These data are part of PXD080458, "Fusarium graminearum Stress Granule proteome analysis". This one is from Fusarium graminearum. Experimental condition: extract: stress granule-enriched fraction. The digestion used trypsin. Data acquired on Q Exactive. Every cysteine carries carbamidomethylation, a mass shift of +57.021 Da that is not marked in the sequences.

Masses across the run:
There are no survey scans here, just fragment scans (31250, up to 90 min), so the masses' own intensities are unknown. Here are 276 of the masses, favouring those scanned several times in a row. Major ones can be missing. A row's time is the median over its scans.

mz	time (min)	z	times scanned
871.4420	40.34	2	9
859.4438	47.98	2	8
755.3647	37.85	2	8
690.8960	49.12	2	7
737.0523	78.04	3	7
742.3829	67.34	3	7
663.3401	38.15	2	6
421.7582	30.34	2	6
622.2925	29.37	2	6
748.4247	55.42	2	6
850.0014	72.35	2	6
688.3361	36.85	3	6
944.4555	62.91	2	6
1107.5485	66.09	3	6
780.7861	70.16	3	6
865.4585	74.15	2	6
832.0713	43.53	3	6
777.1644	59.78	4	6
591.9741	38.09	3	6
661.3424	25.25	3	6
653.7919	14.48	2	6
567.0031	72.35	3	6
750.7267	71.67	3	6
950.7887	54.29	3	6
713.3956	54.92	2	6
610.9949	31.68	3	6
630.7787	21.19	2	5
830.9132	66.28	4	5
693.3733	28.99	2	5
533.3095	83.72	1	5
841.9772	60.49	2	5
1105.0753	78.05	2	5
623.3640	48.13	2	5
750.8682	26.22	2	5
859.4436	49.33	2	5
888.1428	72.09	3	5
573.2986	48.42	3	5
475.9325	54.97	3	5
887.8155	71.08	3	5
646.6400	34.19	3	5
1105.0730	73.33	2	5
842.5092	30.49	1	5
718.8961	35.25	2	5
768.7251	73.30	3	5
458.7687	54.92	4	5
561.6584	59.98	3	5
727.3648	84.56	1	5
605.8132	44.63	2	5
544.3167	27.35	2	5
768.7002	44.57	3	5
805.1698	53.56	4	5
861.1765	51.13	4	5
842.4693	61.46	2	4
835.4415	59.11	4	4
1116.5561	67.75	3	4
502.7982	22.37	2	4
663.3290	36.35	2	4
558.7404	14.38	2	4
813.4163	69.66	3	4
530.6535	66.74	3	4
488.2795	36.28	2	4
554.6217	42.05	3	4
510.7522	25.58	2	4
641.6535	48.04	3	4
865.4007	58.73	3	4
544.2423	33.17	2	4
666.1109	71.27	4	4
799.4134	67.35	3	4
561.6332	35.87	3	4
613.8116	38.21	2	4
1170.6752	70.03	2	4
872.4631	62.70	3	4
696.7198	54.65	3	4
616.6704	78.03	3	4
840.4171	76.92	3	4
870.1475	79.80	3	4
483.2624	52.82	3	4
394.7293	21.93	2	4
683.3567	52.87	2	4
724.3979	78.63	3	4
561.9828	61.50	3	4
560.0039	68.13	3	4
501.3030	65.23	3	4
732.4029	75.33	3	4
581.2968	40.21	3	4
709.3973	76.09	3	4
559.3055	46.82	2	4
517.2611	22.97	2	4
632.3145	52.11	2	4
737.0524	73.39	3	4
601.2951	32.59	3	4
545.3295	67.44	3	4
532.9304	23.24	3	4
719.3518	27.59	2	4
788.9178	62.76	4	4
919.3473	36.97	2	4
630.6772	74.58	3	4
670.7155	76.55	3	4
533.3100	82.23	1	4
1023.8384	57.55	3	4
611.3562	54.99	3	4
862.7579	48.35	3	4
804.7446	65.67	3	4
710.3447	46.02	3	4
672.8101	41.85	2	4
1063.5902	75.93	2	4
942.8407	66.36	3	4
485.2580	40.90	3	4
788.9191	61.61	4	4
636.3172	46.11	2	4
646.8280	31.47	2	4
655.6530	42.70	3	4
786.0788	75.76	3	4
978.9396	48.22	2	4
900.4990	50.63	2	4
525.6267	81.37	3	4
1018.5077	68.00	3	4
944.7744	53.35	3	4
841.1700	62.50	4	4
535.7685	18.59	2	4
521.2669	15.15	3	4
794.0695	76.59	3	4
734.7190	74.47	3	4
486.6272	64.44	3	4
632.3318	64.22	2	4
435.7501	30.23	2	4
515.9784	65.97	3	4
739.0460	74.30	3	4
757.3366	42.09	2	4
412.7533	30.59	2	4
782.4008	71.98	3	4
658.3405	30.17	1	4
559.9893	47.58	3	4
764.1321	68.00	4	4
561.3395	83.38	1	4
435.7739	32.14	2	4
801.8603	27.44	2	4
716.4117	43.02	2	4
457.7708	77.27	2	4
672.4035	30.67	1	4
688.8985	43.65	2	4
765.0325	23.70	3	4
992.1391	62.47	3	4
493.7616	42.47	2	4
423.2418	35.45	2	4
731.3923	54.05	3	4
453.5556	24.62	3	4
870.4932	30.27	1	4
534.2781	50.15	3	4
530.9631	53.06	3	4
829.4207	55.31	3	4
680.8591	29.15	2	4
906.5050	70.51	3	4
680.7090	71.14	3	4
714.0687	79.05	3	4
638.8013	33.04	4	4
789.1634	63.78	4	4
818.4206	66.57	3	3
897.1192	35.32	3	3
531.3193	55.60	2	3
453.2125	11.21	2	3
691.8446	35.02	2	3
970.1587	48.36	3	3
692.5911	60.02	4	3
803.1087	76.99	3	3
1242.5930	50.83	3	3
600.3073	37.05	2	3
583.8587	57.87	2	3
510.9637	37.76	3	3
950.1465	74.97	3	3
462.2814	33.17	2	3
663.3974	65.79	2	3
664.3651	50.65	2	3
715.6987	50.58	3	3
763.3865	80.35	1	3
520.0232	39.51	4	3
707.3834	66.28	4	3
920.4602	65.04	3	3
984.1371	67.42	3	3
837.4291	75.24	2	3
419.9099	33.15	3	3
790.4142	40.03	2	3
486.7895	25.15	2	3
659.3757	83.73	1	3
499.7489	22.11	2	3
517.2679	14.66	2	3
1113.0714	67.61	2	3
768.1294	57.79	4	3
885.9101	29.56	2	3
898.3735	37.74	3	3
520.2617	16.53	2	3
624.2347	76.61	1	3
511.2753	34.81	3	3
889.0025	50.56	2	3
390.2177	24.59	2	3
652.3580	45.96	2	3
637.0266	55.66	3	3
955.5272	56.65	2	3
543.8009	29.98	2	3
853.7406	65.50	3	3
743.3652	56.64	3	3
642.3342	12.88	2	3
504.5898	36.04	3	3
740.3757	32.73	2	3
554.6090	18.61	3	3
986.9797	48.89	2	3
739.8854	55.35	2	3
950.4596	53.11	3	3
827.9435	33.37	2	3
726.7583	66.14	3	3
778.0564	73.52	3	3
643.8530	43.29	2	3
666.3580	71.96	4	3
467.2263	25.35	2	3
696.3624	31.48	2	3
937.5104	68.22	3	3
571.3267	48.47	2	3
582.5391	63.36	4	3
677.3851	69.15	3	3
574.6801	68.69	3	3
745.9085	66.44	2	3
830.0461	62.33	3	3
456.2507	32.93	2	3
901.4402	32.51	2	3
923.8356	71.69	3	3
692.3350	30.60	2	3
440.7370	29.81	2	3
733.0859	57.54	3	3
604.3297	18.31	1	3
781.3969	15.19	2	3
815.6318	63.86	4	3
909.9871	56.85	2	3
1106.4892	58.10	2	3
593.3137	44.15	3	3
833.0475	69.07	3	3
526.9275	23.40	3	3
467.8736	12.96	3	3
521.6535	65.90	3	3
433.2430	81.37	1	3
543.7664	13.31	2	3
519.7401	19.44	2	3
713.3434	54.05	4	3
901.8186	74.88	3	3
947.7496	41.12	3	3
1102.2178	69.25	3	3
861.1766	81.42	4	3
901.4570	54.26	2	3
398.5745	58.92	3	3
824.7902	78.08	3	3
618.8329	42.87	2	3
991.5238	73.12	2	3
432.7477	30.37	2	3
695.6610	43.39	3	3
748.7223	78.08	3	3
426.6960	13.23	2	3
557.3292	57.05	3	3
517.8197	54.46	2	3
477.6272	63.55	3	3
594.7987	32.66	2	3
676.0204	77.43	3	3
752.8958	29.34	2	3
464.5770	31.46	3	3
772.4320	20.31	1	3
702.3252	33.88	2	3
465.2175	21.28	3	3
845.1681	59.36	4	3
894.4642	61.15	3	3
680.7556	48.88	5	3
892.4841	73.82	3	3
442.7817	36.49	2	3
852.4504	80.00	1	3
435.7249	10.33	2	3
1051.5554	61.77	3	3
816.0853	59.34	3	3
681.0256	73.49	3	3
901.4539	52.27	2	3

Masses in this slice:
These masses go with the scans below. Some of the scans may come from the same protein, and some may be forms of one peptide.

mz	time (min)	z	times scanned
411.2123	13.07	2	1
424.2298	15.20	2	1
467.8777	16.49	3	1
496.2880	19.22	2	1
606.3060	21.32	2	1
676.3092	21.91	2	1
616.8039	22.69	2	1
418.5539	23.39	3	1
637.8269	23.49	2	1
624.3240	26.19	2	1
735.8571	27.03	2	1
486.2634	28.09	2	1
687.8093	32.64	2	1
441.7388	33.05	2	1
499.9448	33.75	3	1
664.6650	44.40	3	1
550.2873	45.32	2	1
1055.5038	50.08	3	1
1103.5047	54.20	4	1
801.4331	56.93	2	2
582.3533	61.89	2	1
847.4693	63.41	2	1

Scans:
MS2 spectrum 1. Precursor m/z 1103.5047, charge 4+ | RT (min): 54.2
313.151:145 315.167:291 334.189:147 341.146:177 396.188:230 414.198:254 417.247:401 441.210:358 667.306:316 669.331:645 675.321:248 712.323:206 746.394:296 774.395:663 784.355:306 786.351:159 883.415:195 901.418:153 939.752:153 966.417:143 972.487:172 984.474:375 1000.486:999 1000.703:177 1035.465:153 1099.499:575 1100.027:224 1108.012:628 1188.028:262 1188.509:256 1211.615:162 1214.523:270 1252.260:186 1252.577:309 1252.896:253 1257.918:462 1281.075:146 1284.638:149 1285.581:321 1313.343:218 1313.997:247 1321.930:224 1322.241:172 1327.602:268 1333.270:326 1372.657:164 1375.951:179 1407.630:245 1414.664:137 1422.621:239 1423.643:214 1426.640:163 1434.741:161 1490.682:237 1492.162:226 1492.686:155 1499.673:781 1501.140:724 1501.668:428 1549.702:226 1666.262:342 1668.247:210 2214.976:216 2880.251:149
Proposed sequence: [Acetyl]-GSLNPEPSQQPHVPSPGVWCPSVTFFNHADDTVDHDAQAK
Certainty: probable
Source protein: 4-hydroxy-2-oxoglutarate aldolase, mitochondrial (FUG_LOCUS397535, A0A2H3HD10, Gibberella zeae)
Fragment matches:
m/z 313.15: internal-PSQ
m/z 315.17: internal-SLN
m/z 334.19: internal-PHV
m/z 341.15: internal-NPE
m/z 396.19: b4-H2O+
m/z 414.20: b4+
m/z 417.25: y4+
m/z 441.21: internal-PSQQ
m/z 667.31: internal-PEPSQQ
m/z 669.33: y6+
m/z 675.32: internal-PSQQPH
m/z 784.36: y7+
m/z 883.42: y8+
m/z 966.42: y17++
m/z 984.47: y9+
m/z 1099.50: y10+
m/z 1108.01: y20++
m/z 1188.03: y21++
m/z 1214.52: y11+
m/z 1257.92: y34+++
m/z 1281.08: y22++
m/z 1285.58: y12+
m/z 1333.27: y36+++
m/z 1407.63: y25++
m/z 1422.62: y13+
m/z 1490.68: y27-H2O++
m/z 1499.67: y27++
m/z 1666.26: y30++
m/z 2214.98: y20+

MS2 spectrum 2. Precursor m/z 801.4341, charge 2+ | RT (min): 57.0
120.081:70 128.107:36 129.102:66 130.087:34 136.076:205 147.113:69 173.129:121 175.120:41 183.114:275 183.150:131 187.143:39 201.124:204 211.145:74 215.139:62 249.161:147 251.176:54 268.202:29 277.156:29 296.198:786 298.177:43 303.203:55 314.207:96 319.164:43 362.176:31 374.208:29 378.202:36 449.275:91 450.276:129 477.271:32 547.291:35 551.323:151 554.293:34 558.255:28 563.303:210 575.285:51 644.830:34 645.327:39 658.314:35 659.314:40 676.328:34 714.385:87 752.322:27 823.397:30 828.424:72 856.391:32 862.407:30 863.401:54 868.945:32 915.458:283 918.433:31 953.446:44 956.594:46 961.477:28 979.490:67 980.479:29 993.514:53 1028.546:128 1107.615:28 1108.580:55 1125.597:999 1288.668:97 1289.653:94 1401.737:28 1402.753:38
Proposed sequence: VTLYPLSNYTFGVK
Certainty: confident
Source protein: Uncharacterized protein (FUG_LOCUS507911, A0A2H3G2N6, Gibberella zeae)
Fragment matches:
m/z 120.08: immonium F
m/z 129.10: y1-H2O+
m/z 130.09: y1-NH3+
m/z 136.08: immonium Y
m/z 147.11: y1+
m/z 173.13: a2+
m/z 183.11: b2-H2O+
m/z 183.15: internal-PL-CO
m/z 187.14: internal-TL-CO
m/z 201.12: b2+
m/z 211.15: internal-PL
m/z 215.14: internal-TL
m/z 249.16: internal-LY-CO
m/z 277.16: internal-LY
m/z 296.20: b3-H2O+
m/z 298.18: internal-PLS
m/z 303.20: y3+
m/z 314.21: b3+
m/z 374.21: internal-LYP
m/z 378.20: internal-TLY
m/z 449.28: a4+
m/z 450.28: y4+
m/z 477.27: b4+
m/z 551.32: y5+
m/z 554.29: y10-H2O++
m/z 563.30: y10++
m/z 575.29: internal-PLSNY
m/z 644.83: y11++
m/z 645.33: y11++ iso1
m/z 676.33: internal-PLSNYT
m/z 714.39: y6+
m/z 828.42: y7+
m/z 915.46: y8+
m/z 1028.55: y9+
m/z 1108.58: y10-NH3+
m/z 1125.60: y10+
m/z 1288.67: y11+
m/z 1401.74: y12+

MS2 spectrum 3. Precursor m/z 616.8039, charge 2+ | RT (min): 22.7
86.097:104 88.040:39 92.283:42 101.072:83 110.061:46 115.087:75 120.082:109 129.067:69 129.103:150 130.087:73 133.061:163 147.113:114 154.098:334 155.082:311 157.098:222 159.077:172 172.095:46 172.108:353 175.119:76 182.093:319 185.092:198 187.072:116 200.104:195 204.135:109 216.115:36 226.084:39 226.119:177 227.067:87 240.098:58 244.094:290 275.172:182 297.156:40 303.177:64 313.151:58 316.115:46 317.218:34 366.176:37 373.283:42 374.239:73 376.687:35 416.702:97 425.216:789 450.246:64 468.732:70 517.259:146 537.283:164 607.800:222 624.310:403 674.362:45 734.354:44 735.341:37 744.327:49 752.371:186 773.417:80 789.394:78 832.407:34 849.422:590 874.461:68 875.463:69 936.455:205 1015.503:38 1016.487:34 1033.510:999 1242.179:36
Proposed sequence: QAPSPQSSFAGR
Certainty: confident
Source protein: Fatty acid synthase subunit alpha (FUG_LOCUS541756, A0A679PC74, Gibberella zeae)
Fragment matches:
m/z 101.07: a1+
m/z 120.08: immonium F
m/z 129.07: internal-AG
m/z 157.10: internal-PS-CO
m/z 172.11: a2+
m/z 175.12: y1+
m/z 182.09: b2-H2O+
m/z 185.09: internal-PS
m/z 200.10: b2+
m/z 226.12: internal-PQ
m/z 297.16: b3+
m/z 303.18: y3+
m/z 313.15: internal-SPQ
m/z 366.18: b4-H2O+
m/z 376.69: y7++
m/z 416.70: y8-NH3++
m/z 425.22: y8++
m/z 450.25: y4+
m/z 468.73: y9++
m/z 517.26: y10++
m/z 537.28: y5+
m/z 607.80: precursor-H2O++
m/z 624.31: y6+
m/z 734.35: y7-H2O+
m/z 735.34: y7-NH3+
m/z 752.37: y7+
m/z 849.42: y8+
m/z 936.46: y9+
m/z 1015.50: y10-H2O+
m/z 1016.49: y10-NH3+
m/z 1033.51: y10+

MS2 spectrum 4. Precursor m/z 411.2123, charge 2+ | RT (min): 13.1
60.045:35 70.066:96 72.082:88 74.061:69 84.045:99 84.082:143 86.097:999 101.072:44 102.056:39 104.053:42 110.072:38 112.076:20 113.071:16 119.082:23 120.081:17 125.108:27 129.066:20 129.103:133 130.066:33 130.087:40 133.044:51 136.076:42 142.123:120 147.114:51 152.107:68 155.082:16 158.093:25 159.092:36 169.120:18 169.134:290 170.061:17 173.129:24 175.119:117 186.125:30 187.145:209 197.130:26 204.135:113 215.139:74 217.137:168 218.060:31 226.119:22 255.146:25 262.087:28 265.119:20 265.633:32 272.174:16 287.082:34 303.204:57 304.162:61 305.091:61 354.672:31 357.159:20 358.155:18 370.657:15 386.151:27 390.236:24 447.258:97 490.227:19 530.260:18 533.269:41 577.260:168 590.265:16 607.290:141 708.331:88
Proposed sequence: LTCGSVGK
Certainty: confident
Source protein: 4-hydroxy-2-oxoglutarate aldolase, mitochondrial (FUG_LOCUS397535, A0A2H3HD10, Gibberella zeae)
Fragment matches:
m/z 60.05: immonium S
m/z 72.08: immonium V
m/z 74.06: immonium T
m/z 84.08: immonium K-NH3
m/z 86.10: immonium L/I
m/z 129.10: y1-H2O+
m/z 130.09: y1-NH3+
m/z 133.04: immonium C(cam)
m/z 147.11: y1+
m/z 186.13: y2-H2O+
m/z 187.15: a2+
m/z 197.13: b2-H2O+
m/z 204.14: y2+
m/z 215.14: b2+
m/z 218.06: internal-CG
m/z 262.09: internal-TC
m/z 287.08: internal-CGS-H2O
m/z 303.20: y3+
m/z 305.09: internal-CGS
m/z 354.67: y7++
m/z 357.16: b3-H2O+
m/z 390.24: y4+
m/z 447.26: y5+
m/z 590.27: y6-NH3+
m/z 607.29: y6+
m/z 708.33: y7+

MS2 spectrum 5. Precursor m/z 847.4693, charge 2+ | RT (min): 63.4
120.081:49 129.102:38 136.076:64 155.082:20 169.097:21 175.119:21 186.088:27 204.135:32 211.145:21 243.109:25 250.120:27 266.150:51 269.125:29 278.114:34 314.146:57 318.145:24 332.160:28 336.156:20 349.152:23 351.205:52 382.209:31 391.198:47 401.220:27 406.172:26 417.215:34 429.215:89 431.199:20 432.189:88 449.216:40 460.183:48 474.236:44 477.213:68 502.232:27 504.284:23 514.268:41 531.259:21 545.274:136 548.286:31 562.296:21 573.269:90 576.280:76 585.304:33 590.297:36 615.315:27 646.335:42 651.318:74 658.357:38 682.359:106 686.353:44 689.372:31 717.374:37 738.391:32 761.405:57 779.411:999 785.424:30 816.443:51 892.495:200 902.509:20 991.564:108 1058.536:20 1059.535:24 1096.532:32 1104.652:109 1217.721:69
Proposed sequence: AGANYLLVLPPAYFGK
Certainty: confident
Source protein: 4-hydroxy-2-oxoglutarate aldolase, mitochondrial (FUG_LOCUS397535, A0A2H3HD10, Gibberella zeae)
Fragment matches:
m/z 120.08: immonium F
m/z 129.10: y1-H2O+
m/z 136.08: immonium Y
m/z 169.10: internal-PA
m/z 186.09: internal-AN
m/z 204.14: y2+
m/z 211.15: internal-LP
m/z 243.11: internal-GAN
m/z 250.12: internal-NY-CO
m/z 266.15: internal-PPA
m/z 278.11: internal-NY
m/z 314.15: b4+
m/z 332.16: internal-PAY
m/z 349.15: internal-ANY
m/z 351.21: y3+
m/z 391.20: internal-NYL
m/z 406.17: internal-GANY
m/z 429.22: internal-PPAY
m/z 449.22: a5+
m/z 460.18: b5-NH3+
m/z 477.21: b5+
m/z 504.28: internal-NYLL
m/z 514.27: y4+
m/z 573.27: b6-NH3+
m/z 576.28: internal-PPAYF
m/z 585.30: y5+
m/z 590.30: b6+
m/z 682.36: y6+
m/z 686.35: b7-NH3+
m/z 779.41: y7+
m/z 785.42: b8-NH3+
m/z 892.50: y8+
m/z 991.56: y9+
m/z 1104.65: y10+
m/z 1217.72: y11+

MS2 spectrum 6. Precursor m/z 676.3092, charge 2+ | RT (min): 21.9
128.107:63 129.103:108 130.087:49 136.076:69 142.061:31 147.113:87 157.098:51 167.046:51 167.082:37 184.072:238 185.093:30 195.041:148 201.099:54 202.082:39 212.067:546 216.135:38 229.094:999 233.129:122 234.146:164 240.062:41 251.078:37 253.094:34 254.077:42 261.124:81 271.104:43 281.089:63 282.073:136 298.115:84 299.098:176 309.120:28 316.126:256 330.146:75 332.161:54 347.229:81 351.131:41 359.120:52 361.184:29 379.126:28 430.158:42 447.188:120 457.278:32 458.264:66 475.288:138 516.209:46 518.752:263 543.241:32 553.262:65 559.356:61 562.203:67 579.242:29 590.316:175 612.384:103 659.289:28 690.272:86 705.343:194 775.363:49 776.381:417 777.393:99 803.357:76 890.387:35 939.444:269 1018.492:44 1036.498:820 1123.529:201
Proposed sequence: NNSPYADDQLSK
Certainty: confident
Source protein: Fatty acid synthase subunit alpha (FUG_LOCUS541756, A0A679PC74, Gibberella zeae)
Fragment matches:
m/z 129.10: y1-H2O+
m/z 130.09: y1-NH3+
m/z 136.08: immonium Y
m/z 147.11: y1+
m/z 157.10: internal-SP-CO
m/z 167.08: internal-SP-H2O
m/z 184.07: internal-NS-H2O
m/z 185.09: internal-SP
m/z 201.10: a2+
m/z 202.08: internal-NS
m/z 212.07: b2-NH3+
m/z 216.14: y2-H2O+
m/z 229.09: b2+
m/z 233.13: internal-PY-CO
m/z 234.15: y2+
m/z 261.12: internal-PY
m/z 298.12: b3-H2O+
m/z 299.10: b3-NH3+
m/z 316.13: b3+
m/z 332.16: internal-PYA
m/z 347.23: y3+
m/z 359.12: internal-DDQ
m/z 430.16: internal-ADDQ
m/z 447.19: internal-PYAD
m/z 457.28: y4-H2O+
m/z 458.26: y4-NH3+
m/z 475.29: y4+
m/z 518.75: y9++
m/z 553.26: y10-H2O++
m/z 590.32: y5+
m/z 690.27: internal-PYADDQ
m/z 705.34: y6+
m/z 776.38: y7+
m/z 939.44: y8+
m/z 1018.49: y9-H2O+
m/z 1036.50: y9+
m/z 1123.53: y10+

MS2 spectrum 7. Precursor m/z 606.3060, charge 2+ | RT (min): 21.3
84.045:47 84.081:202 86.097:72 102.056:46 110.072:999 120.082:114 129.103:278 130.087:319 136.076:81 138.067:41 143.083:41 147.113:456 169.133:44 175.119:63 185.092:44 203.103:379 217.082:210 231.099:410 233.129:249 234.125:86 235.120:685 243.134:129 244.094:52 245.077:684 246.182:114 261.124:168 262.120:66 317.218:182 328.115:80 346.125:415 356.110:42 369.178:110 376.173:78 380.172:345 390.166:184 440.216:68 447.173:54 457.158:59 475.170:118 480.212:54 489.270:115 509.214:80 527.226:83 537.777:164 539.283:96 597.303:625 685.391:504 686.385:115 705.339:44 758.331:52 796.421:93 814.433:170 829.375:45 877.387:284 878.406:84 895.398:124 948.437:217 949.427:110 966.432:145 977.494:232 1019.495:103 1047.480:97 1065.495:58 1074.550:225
Proposed sequence: HPYEPVGDAVK
Certainty: confident
Source protein: 4-hydroxy-2-oxoglutarate aldolase, mitochondrial (FUG_LOCUS397535, A0A2H3HD10, Gibberella zeae)
Fragment matches:
m/z 84.05: immonium E-H2O
m/z 84.08: immonium K-NH3
m/z 102.06: immonium E
m/z 110.07: immonium H
m/z 129.10: y1-H2O+
m/z 130.09: y1-NH3+
m/z 136.08: immonium Y
m/z 147.11: y1+
m/z 233.13: internal-PY-CO
m/z 235.12: b2+
m/z 244.09: internal-GDA
m/z 246.18: y2+
m/z 261.12: internal-PY
m/z 317.22: y3+
m/z 369.18: internal-PVGD
m/z 380.17: b3-H2O+
m/z 390.17: internal-PYE
m/z 440.22: internal-PVGDA
m/z 489.27: y5+
m/z 509.21: b4-H2O+
m/z 527.23: b4+
m/z 537.78: y10++
m/z 539.28: internal-PVGDAV
m/z 597.30: precursor-H2O++
m/z 685.39: y7+
m/z 705.34: b6-H2O+
m/z 796.42: y8-H2O+
m/z 814.43: y8+
m/z 877.39: b8-H2O+
m/z 895.40: b8+
m/z 966.43: b9+
m/z 977.49: y9+
m/z 1065.50: b10+
m/z 1074.55: y10+

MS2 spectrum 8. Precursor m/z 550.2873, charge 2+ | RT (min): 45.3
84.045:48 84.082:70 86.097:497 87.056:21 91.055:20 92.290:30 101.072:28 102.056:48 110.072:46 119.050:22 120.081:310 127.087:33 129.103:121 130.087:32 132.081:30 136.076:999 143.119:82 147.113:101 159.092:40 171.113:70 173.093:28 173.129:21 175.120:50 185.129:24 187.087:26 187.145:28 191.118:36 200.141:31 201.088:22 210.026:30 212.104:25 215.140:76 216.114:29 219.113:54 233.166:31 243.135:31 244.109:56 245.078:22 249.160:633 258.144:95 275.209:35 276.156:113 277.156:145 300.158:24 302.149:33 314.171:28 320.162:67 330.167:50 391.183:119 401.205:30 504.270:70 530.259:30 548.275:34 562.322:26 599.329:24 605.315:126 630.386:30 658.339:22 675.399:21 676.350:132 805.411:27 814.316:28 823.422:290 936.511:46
Proposed sequence: YLFATLDEK
Certainty: confident
Source protein: Fatty acid synthase subunit alpha (FUG_LOCUS541756, A0A679PC74, Gibberella zeae)
Fragment matches:
m/z 84.05: immonium E-H2O
m/z 84.08: immonium K-NH3
m/z 86.10: immonium L/I
m/z 102.06: immonium E
m/z 120.08: immonium F
m/z 129.10: y1-H2O+
m/z 130.09: y1-NH3+
m/z 136.08: immonium Y
m/z 147.11: y1+
m/z 173.09: internal-AT
m/z 187.15: internal-TL-CO
m/z 191.12: internal-FA-CO
m/z 215.14: internal-TL
m/z 219.11: internal-FA
m/z 245.08: internal-DE
m/z 249.16: a2+
m/z 258.14: y2-H2O+
m/z 276.16: y2+
m/z 277.16: b2+
m/z 302.15: internal-FAT-H2O
m/z 320.16: internal-FAT
m/z 330.17: y6-NH3++
m/z 391.18: y3+
m/z 401.21: internal-ATLD
m/z 504.27: y4+
m/z 605.32: y5+
m/z 658.34: y6-H2O+
m/z 676.35: y6+
m/z 805.41: y7-H2O+
m/z 823.42: y7+
m/z 936.51: y8+

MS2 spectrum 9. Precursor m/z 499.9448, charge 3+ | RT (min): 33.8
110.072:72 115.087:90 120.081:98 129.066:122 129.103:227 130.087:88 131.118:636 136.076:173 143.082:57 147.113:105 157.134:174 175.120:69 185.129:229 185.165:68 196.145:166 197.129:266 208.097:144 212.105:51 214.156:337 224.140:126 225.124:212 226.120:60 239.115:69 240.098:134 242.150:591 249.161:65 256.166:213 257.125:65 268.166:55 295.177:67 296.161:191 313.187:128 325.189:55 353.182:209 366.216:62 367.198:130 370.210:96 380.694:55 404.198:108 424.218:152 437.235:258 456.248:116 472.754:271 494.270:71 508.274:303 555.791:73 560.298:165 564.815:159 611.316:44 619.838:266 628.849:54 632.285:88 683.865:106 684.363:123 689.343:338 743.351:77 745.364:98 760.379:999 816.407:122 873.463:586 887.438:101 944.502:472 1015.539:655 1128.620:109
Proposed sequence: LQQLAALAERPCK
Certainty: confident
Source protein: 4-hydroxy-2-oxoglutarate aldolase, mitochondrial (FUG_LOCUS397535, A0A2H3HD10, Gibberella zeae)
Fragment matches:
m/z 115.09: internal-AA-CO
m/z 129.10: y1-H2O+
m/z 130.09: y1-NH3+
m/z 143.08: internal-AA
m/z 147.11: y1+
m/z 157.13: internal-LA-CO
m/z 185.13: internal-LA
m/z 214.16: a2+
m/z 224.14: b2-H2O+
m/z 225.12: b2-NH3+
m/z 242.15: b2+
m/z 256.17: internal-LAA
m/z 257.13: internal-QQ
m/z 313.19: internal-QLA
m/z 353.18: b3-NH3+
m/z 370.21: b3+
m/z 380.69: y6++
m/z 404.20: y3+
m/z 437.24: y7++
m/z 472.75: y8++
m/z 494.27: precursor-NH3+++
m/z 508.27: y9++
m/z 560.30: y4+
m/z 564.82: y10++
m/z 619.84: y11-H2O++
m/z 628.85: y11++
m/z 683.87: y12-H2O++
m/z 684.36: y12-NH3++
m/z 689.34: y5+
m/z 743.35: y6-NH3+
m/z 760.38: y6+
m/z 873.46: y7+
m/z 944.50: y8+
m/z 1015.54: y9+
m/z 1128.62: y10+

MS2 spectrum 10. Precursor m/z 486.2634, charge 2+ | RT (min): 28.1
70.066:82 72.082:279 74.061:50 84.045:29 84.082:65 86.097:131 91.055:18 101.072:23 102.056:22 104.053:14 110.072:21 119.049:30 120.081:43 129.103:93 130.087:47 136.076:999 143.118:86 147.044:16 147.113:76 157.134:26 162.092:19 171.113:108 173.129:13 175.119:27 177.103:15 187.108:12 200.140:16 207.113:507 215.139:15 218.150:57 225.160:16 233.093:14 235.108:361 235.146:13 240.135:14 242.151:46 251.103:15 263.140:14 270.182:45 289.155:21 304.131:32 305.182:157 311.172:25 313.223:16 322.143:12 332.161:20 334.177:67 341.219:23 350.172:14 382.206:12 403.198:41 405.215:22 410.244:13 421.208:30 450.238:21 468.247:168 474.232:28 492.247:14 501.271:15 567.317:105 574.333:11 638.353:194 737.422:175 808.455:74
Proposed sequence: YAVAVYSAK
Certainty: confident
Source protein: 4-hydroxy-2-oxoglutarate aldolase, mitochondrial (FUG_LOCUS397535, A0A2H3HD10, Gibberella zeae)
Fragment matches:
m/z 72.08: immonium V
m/z 84.08: immonium K-NH3
m/z 129.10: y1-H2O+
m/z 130.09: y1-NH3+
m/z 136.08: immonium Y
m/z 143.12: internal-AV-CO
m/z 147.11: y1+
m/z 171.11: internal-AV
m/z 200.14: y2-H2O+
m/z 207.11: a2+
m/z 218.15: y2+
m/z 233.09: internal-YS-H2O
m/z 235.11: b2+
m/z 235.15: internal-VY-CO
m/z 242.15: internal-AVA
m/z 251.10: internal-YS
m/z 263.14: internal-VY
m/z 270.18: internal-VAV
m/z 304.13: internal-YSA-H2O
m/z 305.18: y3+
m/z 322.14: internal-YSA
m/z 332.16: internal-VYS-H2O
m/z 334.18: b3+
m/z 341.22: internal-AVAV
m/z 350.17: internal-VYS
m/z 405.22: b4+
m/z 421.21: internal-AVYS
m/z 450.24: y4-H2O+
m/z 468.25: y4+
m/z 567.32: y5+
m/z 638.35: y6+
m/z 737.42: y7+
m/z 808.46: y8+

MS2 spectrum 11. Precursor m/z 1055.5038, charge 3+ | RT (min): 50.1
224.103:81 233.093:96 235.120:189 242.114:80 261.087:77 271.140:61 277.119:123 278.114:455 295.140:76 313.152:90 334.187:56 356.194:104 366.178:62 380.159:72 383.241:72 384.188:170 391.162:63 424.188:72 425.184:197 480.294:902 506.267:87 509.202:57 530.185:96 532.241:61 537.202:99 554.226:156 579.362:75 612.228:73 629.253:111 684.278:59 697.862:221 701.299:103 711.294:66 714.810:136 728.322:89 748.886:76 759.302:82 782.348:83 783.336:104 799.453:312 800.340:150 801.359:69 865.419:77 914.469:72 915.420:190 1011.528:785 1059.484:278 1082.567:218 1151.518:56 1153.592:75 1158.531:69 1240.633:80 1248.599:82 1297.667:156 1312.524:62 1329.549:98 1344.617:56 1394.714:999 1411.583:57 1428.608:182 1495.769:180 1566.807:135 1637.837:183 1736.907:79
Proposed sequence: YNFEFVDENGNVVAATPGSAAPDGYVPHVK
Certainty: confident
Source protein: Uncharacterized protein (FUG_LOCUS507911, A0A2H3G2N6, Gibberella zeae)
Fragment matches:
m/z 224.10: internal-PGS-H2O
m/z 235.12: internal-PH
m/z 242.11: internal-PGS
m/z 261.09: b2-NH3+
m/z 271.14: internal-GNV
m/z 277.12: internal-FE
m/z 278.11: b2+
m/z 313.15: internal-PGSA
m/z 334.19: internal-VPH
m/z 383.24: y3+
m/z 384.19: internal-PGSAA
m/z 391.16: internal-NFE
m/z 424.19: internal-FEF
m/z 425.18: b3+
m/z 480.29: y4+
m/z 506.27: y9++
m/z 532.24: internal-PDGYV
m/z 537.20: b4-NH3+
m/z 554.23: b4+
m/z 579.36: y5+
m/z 684.28: b5-NH3+
m/z 697.86: y14++
m/z 701.30: b5+
m/z 782.35: b6-H2O+
m/z 783.34: b6-NH3+
m/z 799.45: y7+
m/z 914.47: y8+
m/z 1011.53: y9+
m/z 1082.57: y10+
m/z 1153.59: y11+
m/z 1240.63: y12+
m/z 1297.67: y13+
m/z 1312.52: b11-NH3+
m/z 1329.55: b11+
m/z 1394.71: y14+
m/z 1411.58: b12-NH3+
m/z 1428.61: b12+
m/z 1495.77: y15+
m/z 1566.81: y16+
m/z 1637.84: y17+
m/z 1736.91: y18+

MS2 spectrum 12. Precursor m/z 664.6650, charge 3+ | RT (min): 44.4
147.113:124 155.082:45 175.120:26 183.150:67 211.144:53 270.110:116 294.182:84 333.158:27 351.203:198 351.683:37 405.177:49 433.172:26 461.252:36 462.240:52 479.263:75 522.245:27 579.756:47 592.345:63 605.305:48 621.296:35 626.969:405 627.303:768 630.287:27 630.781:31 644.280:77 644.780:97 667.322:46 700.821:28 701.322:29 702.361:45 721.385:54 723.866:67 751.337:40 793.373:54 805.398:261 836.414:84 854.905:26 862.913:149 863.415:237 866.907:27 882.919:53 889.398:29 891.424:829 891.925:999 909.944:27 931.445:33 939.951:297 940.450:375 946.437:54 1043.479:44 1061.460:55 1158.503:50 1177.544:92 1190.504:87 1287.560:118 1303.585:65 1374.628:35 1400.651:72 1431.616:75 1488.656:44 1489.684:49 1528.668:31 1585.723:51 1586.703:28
Proposed sequence: LPGDYLRPEDDEIQGFK
Certainty: confident
Source protein: Uncharacterized protein (FUG_LOCUS507911, A0A2H3G2N6, Gibberella zeae)
Fragment matches:
m/z 147.11: y1+
m/z 155.08: internal-PG
m/z 183.15: a2+
m/z 211.14: b2+
m/z 270.11: internal-PGD
m/z 294.18: y2+
m/z 333.16: internal-QGF
m/z 351.20: y3+
m/z 433.17: internal-PGDY
m/z 461.25: y4-H2O+
m/z 462.24: y4-NH3+
m/z 479.26: y4+
m/z 592.35: y5+
m/z 626.97: y16+++
m/z 627.30: y16+++ iso1
m/z 667.32: y11++
m/z 700.82: b12++
m/z 701.32: b12++ iso1
m/z 702.36: internal-PGDYLR
m/z 721.39: y6+
m/z 723.87: y12++
m/z 805.40: y13++
m/z 836.41: y7+
m/z 862.91: y14++
m/z 863.42: y14++ iso1
m/z 882.92: y15-NH3++
m/z 891.42: y15++
m/z 891.93: y15++ iso1
m/z 931.45: y16-NH3++
m/z 939.95: y16++
m/z 940.45: y16++ iso1
m/z 1177.54: y10+
m/z 1400.65: b12+

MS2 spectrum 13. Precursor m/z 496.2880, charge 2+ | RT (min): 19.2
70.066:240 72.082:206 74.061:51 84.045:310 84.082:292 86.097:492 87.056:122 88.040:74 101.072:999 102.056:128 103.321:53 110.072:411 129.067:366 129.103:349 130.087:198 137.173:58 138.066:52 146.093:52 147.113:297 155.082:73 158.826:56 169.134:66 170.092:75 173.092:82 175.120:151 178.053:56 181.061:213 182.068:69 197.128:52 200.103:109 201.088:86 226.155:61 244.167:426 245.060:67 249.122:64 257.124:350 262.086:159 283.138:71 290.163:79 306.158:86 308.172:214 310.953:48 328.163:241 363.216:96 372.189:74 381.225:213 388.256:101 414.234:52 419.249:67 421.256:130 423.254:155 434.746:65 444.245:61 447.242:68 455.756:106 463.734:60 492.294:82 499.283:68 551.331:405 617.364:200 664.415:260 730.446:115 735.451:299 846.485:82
Proposed sequence: GAQAIGIHPK
Certainty: confident
Source protein: Fatty acid synthase subunit alpha (FUG_LOCUS541756, A0A679PC74, Gibberella zeae)
Fragment matches:
m/z 70.07: immonium P
m/z 84.05: immonium Q-NH3
m/z 84.08: immonium K-NH3
m/z 86.10: immonium L/I
m/z 101.07: a2+
m/z 110.07: immonium H
m/z 129.07: b2+
m/z 129.10: y1-H2O+
m/z 130.09: y1-NH3+
m/z 147.11: y1+
m/z 200.10: internal-AQ
m/z 226.16: y2-H2O+
m/z 244.17: y2+
m/z 257.12: b3+
m/z 308.17: internal-GIH
m/z 328.16: b4+
m/z 363.22: y3-H2O+
m/z 381.23: y3+
m/z 414.23: b9-H2O++
m/z 421.26: internal-IGIH
m/z 551.33: y5+
m/z 664.42: y6+
m/z 735.45: y7+
m/z 846.49: y8-NH3+

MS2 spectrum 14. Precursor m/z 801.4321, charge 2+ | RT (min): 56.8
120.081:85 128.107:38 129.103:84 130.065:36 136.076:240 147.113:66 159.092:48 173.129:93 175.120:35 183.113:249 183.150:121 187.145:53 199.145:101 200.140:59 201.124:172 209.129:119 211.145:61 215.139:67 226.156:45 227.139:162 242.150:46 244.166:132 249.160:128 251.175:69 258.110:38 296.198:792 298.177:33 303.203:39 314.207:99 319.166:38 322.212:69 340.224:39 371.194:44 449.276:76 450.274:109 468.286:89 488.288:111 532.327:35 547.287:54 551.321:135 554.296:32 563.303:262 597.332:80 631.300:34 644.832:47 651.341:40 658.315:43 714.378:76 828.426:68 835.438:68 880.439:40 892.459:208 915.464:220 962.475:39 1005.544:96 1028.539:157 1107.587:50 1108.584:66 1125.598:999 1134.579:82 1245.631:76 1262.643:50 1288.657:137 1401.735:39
The same precursor as scan 2 and at about the same time. The peaks in common include that scan's y7+, y8+, y9+, y10+, y10++, y11+, y11++ and y12+.
Proposed sequence: VTLYPLSNYTFGVK
Certainty: confident
Source protein: Uncharacterized protein (FUG_LOCUS507911, A0A2H3G2N6, Gibberella zeae)
Fragment matches:
m/z 120.08: immonium F
m/z 129.10: y1-H2O+
m/z 136.08: immonium Y
m/z 147.11: y1+
m/z 173.13: a2+
m/z 183.11: b2-H2O+
m/z 183.15: internal-PL-CO
m/z 187.15: internal-TL-CO
m/z 201.12: b2+
m/z 211.15: internal-PL
m/z 215.14: internal-TL
m/z 296.20: b3-H2O+
m/z 298.18: internal-PLS
m/z 303.20: y3+
m/z 314.21: b3+
m/z 450.27: y4+
m/z 551.32: y5+
m/z 554.30: y10-H2O++
m/z 563.30: y10++
m/z 644.83: y11++
m/z 714.38: y6+
m/z 828.43: y7+
m/z 915.46: y8+
m/z 1028.54: y9+
m/z 1107.59: y10-H2O+
m/z 1108.58: y10-NH3+
m/z 1125.60: y10+
m/z 1134.58: b10-H2O+
m/z 1288.66: y11+
m/z 1401.74: y12+

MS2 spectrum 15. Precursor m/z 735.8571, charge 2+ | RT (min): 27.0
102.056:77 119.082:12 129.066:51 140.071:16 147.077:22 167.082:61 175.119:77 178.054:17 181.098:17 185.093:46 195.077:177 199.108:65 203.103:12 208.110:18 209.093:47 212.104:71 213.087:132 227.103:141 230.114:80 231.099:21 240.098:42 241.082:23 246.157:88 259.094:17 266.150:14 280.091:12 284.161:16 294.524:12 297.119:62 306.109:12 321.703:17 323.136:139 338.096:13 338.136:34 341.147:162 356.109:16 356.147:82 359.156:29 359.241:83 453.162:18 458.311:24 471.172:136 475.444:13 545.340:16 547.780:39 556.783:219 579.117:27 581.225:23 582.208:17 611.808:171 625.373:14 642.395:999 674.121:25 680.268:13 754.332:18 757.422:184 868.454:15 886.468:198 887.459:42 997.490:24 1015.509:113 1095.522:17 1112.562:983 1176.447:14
Proposed sequence: ETQPEEDPSVIAR
Certainty: confident
Source protein: Uncharacterized protein (FUG_LOCUS507911, A0A2H3G2N6, Gibberella zeae)
Fragment matches:
m/z 102.06: a1+
m/z 167.08: internal-PS-H2O
m/z 175.12: y1+
m/z 185.09: internal-PS
m/z 199.11: internal-PE-CO
m/z 203.10: a2+
m/z 209.09: internal-PE-H2O
m/z 212.10: internal-TQ-H2O
m/z 213.09: b2-H2O+
m/z 227.10: internal-PE
m/z 230.11: internal-TQ
m/z 231.10: b2+
m/z 241.08: internal-EE-H2O
m/z 246.16: y2+
m/z 259.09: internal-EE
m/z 266.15: internal-PSV-H2O
m/z 284.16: internal-PSV
m/z 321.70: y6++
m/z 338.14: internal-PEE-H2O
m/z 341.15: b3-H2O+
m/z 356.15: internal-PEE
m/z 359.16: b3+
m/z 359.24: y3+
m/z 458.31: y4+
m/z 471.17: internal-PEED
m/z 545.34: y5+
m/z 547.78: y10-H2O++
m/z 556.78: y10++
m/z 611.81: y11-H2O++
m/z 625.37: y6-NH3+
m/z 642.40: y6+
m/z 757.42: y7+
m/z 868.45: y8-H2O+
m/z 886.47: y8+
m/z 997.49: y9-H2O+
m/z 1015.51: y9+
m/z 1112.56: y10+

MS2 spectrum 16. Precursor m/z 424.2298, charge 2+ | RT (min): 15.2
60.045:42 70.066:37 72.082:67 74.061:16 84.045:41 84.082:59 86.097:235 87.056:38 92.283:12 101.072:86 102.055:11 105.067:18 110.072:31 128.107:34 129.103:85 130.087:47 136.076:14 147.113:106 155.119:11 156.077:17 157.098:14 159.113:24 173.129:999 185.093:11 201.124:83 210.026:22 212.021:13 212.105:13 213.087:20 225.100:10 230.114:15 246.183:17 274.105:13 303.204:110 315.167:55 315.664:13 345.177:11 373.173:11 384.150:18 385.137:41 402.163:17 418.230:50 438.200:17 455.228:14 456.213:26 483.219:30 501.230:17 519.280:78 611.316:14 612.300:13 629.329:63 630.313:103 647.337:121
Proposed sequence: SIQTDGVK
Certainty: confident
Source protein: Fatty acid synthase subunit alpha (FUG_LOCUS541756, A0A679PC74, Gibberella zeae)
Fragment matches:
m/z 60.05: a1+
m/z 72.08: immonium V
m/z 74.06: immonium T
m/z 84.05: immonium Q-NH3
m/z 84.08: immonium K-NH3
m/z 86.10: immonium L/I
m/z 101.07: immonium Q
m/z 129.10: y1-H2O+
m/z 130.09: y1-NH3+
m/z 147.11: y1+
m/z 157.10: internal-GV
m/z 173.13: a2+
m/z 201.12: b2+
m/z 212.11: internal-QT-H2O
m/z 230.11: internal-QT
m/z 246.18: y2+
m/z 274.11: internal-TDG
m/z 303.20: y3+
m/z 315.17: y6-H2O++
m/z 373.17: internal-TDGV
m/z 402.16: internal-QTDG
m/z 418.23: y4+
m/z 519.28: y5+
m/z 629.33: y6-H2O+
m/z 630.31: y6-NH3+
m/z 647.34: y6+

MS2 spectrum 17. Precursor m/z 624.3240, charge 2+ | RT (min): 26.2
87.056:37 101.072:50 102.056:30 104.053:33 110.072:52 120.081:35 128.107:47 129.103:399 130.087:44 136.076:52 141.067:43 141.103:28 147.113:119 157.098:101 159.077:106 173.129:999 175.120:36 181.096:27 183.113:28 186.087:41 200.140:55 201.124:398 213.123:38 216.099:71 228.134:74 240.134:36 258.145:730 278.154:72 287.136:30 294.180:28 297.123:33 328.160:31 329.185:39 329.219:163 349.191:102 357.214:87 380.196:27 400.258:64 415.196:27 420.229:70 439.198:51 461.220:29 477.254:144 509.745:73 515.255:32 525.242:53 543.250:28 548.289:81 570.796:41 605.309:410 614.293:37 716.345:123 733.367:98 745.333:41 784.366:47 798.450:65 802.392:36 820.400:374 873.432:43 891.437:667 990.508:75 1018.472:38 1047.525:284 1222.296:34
Proposed sequence: SLGVASQGAGAAMK
Certainty: confident
Source protein: Fatty acid synthase subunit alpha (FUG_LOCUS541756, A0A679PC74, Gibberella zeae)
Fragment matches:
m/z 101.07: immonium Q
m/z 104.05: immonium M
m/z 129.10: y1-H2O+
m/z 130.09: y1-NH3+
m/z 141.07: internal-AS-H2O
m/z 147.11: y1+
m/z 157.10: internal-GV
m/z 159.08: internal-AS
m/z 173.13: a2+
m/z 183.11: b2-H2O+
m/z 186.09: internal-QG
m/z 201.12: b2+
m/z 216.10: internal-SQ
m/z 228.13: internal-GVA
m/z 240.13: b3-H2O+
m/z 258.15: b3+
m/z 278.15: y2+
m/z 287.14: internal-ASQ
m/z 329.22: a4+
m/z 349.19: y3+
m/z 357.21: b4+
m/z 420.23: y4+
m/z 477.25: y5+
m/z 548.29: y6+
m/z 605.31: y7+
m/z 716.35: y8-NH3+
m/z 733.37: y8+
m/z 802.39: y9-H2O+
m/z 820.40: y9+
m/z 873.43: y10-H2O+
m/z 891.44: y10+
m/z 990.51: y11+
m/z 1047.53: y12+

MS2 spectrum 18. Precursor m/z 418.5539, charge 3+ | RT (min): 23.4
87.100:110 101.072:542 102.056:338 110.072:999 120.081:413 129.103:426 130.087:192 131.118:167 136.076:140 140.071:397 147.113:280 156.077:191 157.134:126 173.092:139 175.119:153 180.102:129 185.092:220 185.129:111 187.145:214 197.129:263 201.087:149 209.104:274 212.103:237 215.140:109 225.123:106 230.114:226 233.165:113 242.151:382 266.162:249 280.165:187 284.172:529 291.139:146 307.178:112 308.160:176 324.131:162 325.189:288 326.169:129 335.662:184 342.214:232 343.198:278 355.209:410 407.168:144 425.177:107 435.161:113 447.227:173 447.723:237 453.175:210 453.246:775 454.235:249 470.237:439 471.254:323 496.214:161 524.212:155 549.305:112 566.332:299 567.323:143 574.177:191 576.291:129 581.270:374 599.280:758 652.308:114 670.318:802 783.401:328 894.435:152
Proposed sequence: QTLQLAEDAHK
Certainty: confident
Source protein: 4-hydroxy-2-oxoglutarate aldolase, mitochondrial (FUG_LOCUS397535, A0A2H3HD10, Gibberella zeae)
Fragment matches:
m/z 101.07: a1+
m/z 102.06: immonium E
m/z 110.07: immonium H
m/z 129.10: y1-H2O+
m/z 130.09: y1-NH3+
m/z 147.11: y1+
m/z 157.13: internal-LA-CO
m/z 173.09: internal-AE-CO
m/z 185.13: internal-LA
m/z 187.15: internal-TL-CO
m/z 197.13: internal-TL-H2O
m/z 201.09: internal-AE
m/z 209.10: internal-AH
m/z 212.10: b2-H2O+
m/z 215.14: internal-TL
m/z 230.11: b2+
m/z 242.15: internal-LQ
m/z 266.16: y2-H2O+
m/z 284.17: y2+
m/z 291.14: y5-H2O++
m/z 324.13: internal-DAH
m/z 325.19: b3-H2O+
m/z 326.17: b3-NH3+
m/z 335.66: y6++
m/z 343.20: b3+
m/z 355.21: y3+
m/z 447.23: y8-H2O++
m/z 447.72: y8-NH3++
m/z 453.18: internal-EDAH
m/z 453.25: b4-H2O+
m/z 454.24: b4-NH3+
m/z 470.24: y4+
m/z 471.25: b4+
m/z 566.33: b5-H2O+
m/z 581.27: y5-H2O+
m/z 599.28: y5+
m/z 652.31: y6-H2O+
m/z 670.32: y6+
m/z 783.40: y7+
m/z 894.44: y8-NH3+

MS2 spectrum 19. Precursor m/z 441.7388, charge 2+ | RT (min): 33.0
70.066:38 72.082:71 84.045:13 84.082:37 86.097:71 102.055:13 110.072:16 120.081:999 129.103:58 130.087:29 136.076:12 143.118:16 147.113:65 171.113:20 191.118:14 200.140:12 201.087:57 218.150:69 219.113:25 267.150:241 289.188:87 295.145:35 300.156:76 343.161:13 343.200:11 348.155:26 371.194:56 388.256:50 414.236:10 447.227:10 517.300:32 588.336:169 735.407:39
Proposed sequence: FFAEVAAK
Certainty: confident
Source protein: 4-hydroxy-2-oxoglutarate aldolase, mitochondrial (FUG_LOCUS397535, A0A2H3HD10, Gibberella zeae)
Fragment matches:
m/z 72.08: immonium V
m/z 84.05: immonium E-H2O
m/z 84.08: immonium K-NH3
m/z 102.06: immonium E
m/z 120.08: immonium F
m/z 129.10: y1-H2O+
m/z 130.09: y1-NH3+
m/z 143.12: internal-VA-CO
m/z 147.11: y1+
m/z 171.11: internal-VA
m/z 191.12: internal-FA-CO
m/z 200.14: y2-H2O+
m/z 201.09: internal-AE
m/z 218.15: y2+
m/z 219.11: internal-FA
m/z 267.15: a2+
m/z 289.19: y3+
m/z 295.15: b2+
m/z 300.16: internal-AEV
m/z 348.16: internal-FAE
m/z 371.19: internal-AEVA
m/z 388.26: y4+
m/z 447.23: internal-FAEV
m/z 517.30: y5+
m/z 588.34: y6+
m/z 735.41: y7+

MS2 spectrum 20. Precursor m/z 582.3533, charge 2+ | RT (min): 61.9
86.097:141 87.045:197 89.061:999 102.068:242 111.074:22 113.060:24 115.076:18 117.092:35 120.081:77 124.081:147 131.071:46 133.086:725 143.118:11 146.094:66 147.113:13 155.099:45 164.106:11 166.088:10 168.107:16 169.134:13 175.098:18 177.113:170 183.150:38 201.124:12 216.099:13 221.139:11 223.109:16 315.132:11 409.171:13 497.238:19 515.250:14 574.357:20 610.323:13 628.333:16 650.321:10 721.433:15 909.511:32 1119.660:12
Proposed sequence: unidentified

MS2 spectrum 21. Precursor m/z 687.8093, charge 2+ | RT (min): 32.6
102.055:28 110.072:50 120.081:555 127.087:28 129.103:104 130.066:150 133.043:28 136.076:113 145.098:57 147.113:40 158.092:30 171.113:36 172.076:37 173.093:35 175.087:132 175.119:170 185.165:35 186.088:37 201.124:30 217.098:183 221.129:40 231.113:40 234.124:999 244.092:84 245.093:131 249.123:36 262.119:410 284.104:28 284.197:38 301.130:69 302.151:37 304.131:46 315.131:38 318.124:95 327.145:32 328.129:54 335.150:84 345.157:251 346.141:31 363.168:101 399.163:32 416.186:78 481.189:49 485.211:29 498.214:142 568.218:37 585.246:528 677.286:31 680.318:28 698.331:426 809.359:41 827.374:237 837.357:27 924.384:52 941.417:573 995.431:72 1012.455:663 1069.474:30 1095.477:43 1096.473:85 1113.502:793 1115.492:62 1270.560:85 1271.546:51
Proposed sequence: NFTANEISYCR
Certainty: confident
Source protein: Fatty acid synthase subunit alpha (FUG_LOCUS541756, A0A679PC74, Gibberella zeae)
Fragment matches:
m/z 102.06: immonium E
m/z 120.08: immonium F
m/z 133.04: immonium C(cam)
m/z 136.08: immonium Y
m/z 145.10: internal-TA-CO
m/z 158.09: y1-NH3+
m/z 173.09: internal-TA
m/z 175.12: y1+
m/z 186.09: internal-AN
m/z 201.12: internal-IS
m/z 221.13: internal-FT-CO
m/z 231.11: internal-FT-H2O
m/z 234.12: a2+
m/z 244.09: internal-NE
m/z 245.09: b2-NH3+
m/z 249.12: internal-FT
m/z 262.12: b2+
m/z 315.13: internal-ANE
m/z 318.12: y2-NH3+
m/z 335.15: y2+
m/z 345.16: b3-H2O+
m/z 346.14: b3-NH3+
m/z 363.17: b3+
m/z 481.19: y3-NH3+
m/z 498.21: y3+
m/z 568.22: y4-NH3+
m/z 585.25: y4+
m/z 677.29: b6+
m/z 680.32: y5-H2O+
m/z 698.33: y5+
m/z 809.36: y6-H2O+
m/z 827.37: y6+
m/z 924.38: y7-NH3+
m/z 941.42: y7+
m/z 995.43: y8-NH3+
m/z 1012.46: y8+
m/z 1096.47: y9-NH3+
m/z 1113.50: y9+

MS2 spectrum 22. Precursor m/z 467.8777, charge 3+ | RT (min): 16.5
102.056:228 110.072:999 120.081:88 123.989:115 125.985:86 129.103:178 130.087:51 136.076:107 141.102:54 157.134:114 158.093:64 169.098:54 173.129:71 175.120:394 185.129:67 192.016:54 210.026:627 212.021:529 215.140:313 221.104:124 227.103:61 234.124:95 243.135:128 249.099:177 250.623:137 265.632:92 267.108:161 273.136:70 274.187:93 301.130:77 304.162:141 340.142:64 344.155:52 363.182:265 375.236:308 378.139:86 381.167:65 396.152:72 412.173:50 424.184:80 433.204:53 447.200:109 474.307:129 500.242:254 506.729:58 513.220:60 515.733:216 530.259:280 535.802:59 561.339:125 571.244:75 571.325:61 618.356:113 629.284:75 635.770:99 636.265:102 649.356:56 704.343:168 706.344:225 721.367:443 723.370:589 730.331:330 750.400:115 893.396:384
Proposed sequence: LEEHYTEHGMR
Certainty: confident
Source protein: Uncharacterized protein (FUG_LOCUS507911, A0A2H3G2N6, Gibberella zeae)
Fragment matches:
m/z 102.06: immonium E
m/z 110.07: immonium H
m/z 136.08: immonium Y
m/z 158.09: y1-NH3+
m/z 175.12: y1+
m/z 215.14: a2+
m/z 243.14: b2+
m/z 250.62: y4++
m/z 344.16: y8+++
m/z 363.18: y3+
m/z 396.15: internal-EEH
m/z 447.20: y7++
m/z 500.24: y4+
m/z 506.73: y8-H2O++
m/z 515.73: y8++
m/z 571.24: y9-H2O++
m/z 629.28: y5+
m/z 635.77: y10-H2O++
m/z 636.27: y10-NH3++
m/z 730.33: y6+
m/z 893.40: y7+

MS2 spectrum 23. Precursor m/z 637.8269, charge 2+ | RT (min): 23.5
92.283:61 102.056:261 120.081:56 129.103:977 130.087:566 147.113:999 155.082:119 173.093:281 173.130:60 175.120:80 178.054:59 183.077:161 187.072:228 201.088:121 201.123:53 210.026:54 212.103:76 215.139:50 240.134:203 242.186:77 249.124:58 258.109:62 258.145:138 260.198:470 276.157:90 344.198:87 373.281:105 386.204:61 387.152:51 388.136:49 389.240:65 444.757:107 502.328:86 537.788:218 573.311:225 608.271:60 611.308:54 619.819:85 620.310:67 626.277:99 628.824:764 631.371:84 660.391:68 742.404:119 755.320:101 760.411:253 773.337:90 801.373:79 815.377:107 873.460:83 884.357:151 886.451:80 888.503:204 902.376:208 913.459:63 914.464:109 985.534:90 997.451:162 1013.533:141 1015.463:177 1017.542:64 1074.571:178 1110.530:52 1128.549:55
Proposed sequence: EAGEKEEELLK
Certainty: confident
Source protein: 4-hydroxy-2-oxoglutarate aldolase, mitochondrial (FUG_LOCUS397535, A0A2H3HD10, Gibberella zeae)
Fragment matches:
m/z 102.06: a1+
m/z 129.10: y1-H2O+
m/z 130.09: y1-NH3+
m/z 147.11: y1+
m/z 173.09: a2+
m/z 183.08: b2-H2O+
m/z 187.07: internal-GE
m/z 201.09: b2+
m/z 240.13: internal-EK-H2O
m/z 242.19: y2-H2O+
m/z 249.12: b5-H2O++
m/z 258.11: b3+
m/z 258.15: internal-EK
m/z 260.20: y2+
m/z 373.28: y3+
m/z 386.20: internal-AGEK
m/z 387.15: b4+
m/z 388.14: internal-EEE
m/z 444.76: y7++
m/z 502.33: y4+
m/z 537.79: y9++
m/z 573.31: y10++
m/z 626.28: b6-H2O+
m/z 628.82: precursor-H2O++
m/z 631.37: y5+
m/z 742.40: y6-H2O+
m/z 755.32: b7-H2O+
m/z 760.41: y6+
m/z 773.34: b7+
m/z 884.36: b8-H2O+
m/z 888.50: y7+
m/z 902.38: b8+
m/z 997.45: b9-H2O+
m/z 1015.46: b9+
m/z 1017.54: y8+
m/z 1074.57: y9+
m/z 1110.53: b10-H2O+
m/z 1128.55: b10+

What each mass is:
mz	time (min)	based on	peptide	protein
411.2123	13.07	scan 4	LTCGSVGK	4-hydroxy-2-oxoglutarate aldolase, mitochondrial (A0A2H3HD10)
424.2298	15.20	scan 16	SIQTDGVK	Fatty acid synthase subunit alpha (A0A679PC74)
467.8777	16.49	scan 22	LEEHYTEHGMR	Uncharacterized protein (A0A2H3G2N6)
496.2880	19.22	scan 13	GAQAIGIHPK	Fatty acid synthase subunit alpha (A0A679PC74)
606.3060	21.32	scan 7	HPYEPVGDAVK	4-hydroxy-2-oxoglutarate aldolase, mitochondrial (A0A2H3HD10)
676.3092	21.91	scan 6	NNSPYADDQLSK	Fatty acid synthase subunit alpha (A0A679PC74)
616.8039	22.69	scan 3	QAPSPQSSFAGR	Fatty acid synthase subunit alpha (A0A679PC74)
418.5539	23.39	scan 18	QTLQLAEDAHK	4-hydroxy-2-oxoglutarate aldolase, mitochondrial (A0A2H3HD10)
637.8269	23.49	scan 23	EAGEKEEELLK	4-hydroxy-2-oxoglutarate aldolase, mitochondrial (A0A2H3HD10)
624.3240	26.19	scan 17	SLGVASQGAGAAMK	Fatty acid synthase subunit alpha (A0A679PC74)
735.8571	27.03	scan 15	ETQPEEDPSVIAR	Uncharacterized protein (A0A2H3G2N6)
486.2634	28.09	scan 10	YAVAVYSAK	4-hydroxy-2-oxoglutarate aldolase, mitochondrial (A0A2H3HD10)
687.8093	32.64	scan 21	NFTANEISYCR	Fatty acid synthase subunit alpha (A0A679PC74)
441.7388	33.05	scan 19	FFAEVAAK	4-hydroxy-2-oxoglutarate aldolase, mitochondrial (A0A2H3HD10)
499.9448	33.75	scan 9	LQQLAALAERPCK	4-hydroxy-2-oxoglutarate aldolase, mitochondrial (A0A2H3HD10)
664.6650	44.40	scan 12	LPGDYLRPEDDEIQGFK	Uncharacterized protein (A0A2H3G2N6)
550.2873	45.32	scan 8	YLFATLDEK	Fatty acid synthase subunit alpha (A0A679PC74)
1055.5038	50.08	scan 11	YNFEFVDENGNVVAATPGSAAPDGYVPHVK	Uncharacterized protein (A0A2H3G2N6)
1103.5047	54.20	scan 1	[Acetyl]-GSLNPEPSQQPHVPSPGVWCPSVTFFNHADDTVDHDAQAK	4-hydroxy-2-oxoglutarate aldolase, mitochondrial (A0A2H3HD10)
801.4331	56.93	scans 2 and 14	VTLYPLSNYTFGVK	Uncharacterized protein (A0A2H3G2N6)
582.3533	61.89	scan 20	not assigned	-
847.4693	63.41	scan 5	AGANYLLVLPPAYFGK	4-hydroxy-2-oxoglutarate aldolase, mitochondrial (A0A2H3HD10)

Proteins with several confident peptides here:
- Scans 1, 4, 5, 7, 9, 10, 18, 19 and 23: 9 peptides of 4-hydroxy-2-oxoglutarate aldolase, mitochondrial (FUG_LOCUS397535, A0A2H3HD10, Gibberella zeae). These scans cover residues 2-41, 99-125, 135-142, 189-196, 260-272, 280-288, 303-313 and 322-332 of its 343 residues.
- Scans 2, 11, 12, 14, 15 and 22: 5 peptides of Uncharacterized protein (FUG_LOCUS507911, A0A2H3G2N6, Gibberella zeae). These scans cover residues 29-55, 59-69, 98-114 and 219-248 of its 264 residues.
- Scans 3, 6, 8, 13, 16, 17 and 21: 7 peptides of Fatty acid synthase subunit alpha (FUG_LOCUS541756, A0A679PC74, Gibberella zeae). These scans cover residues 1598-1605, 1618-1636, 1670-1681, 1760-1782 and 1792-1805 of its 1856 residues.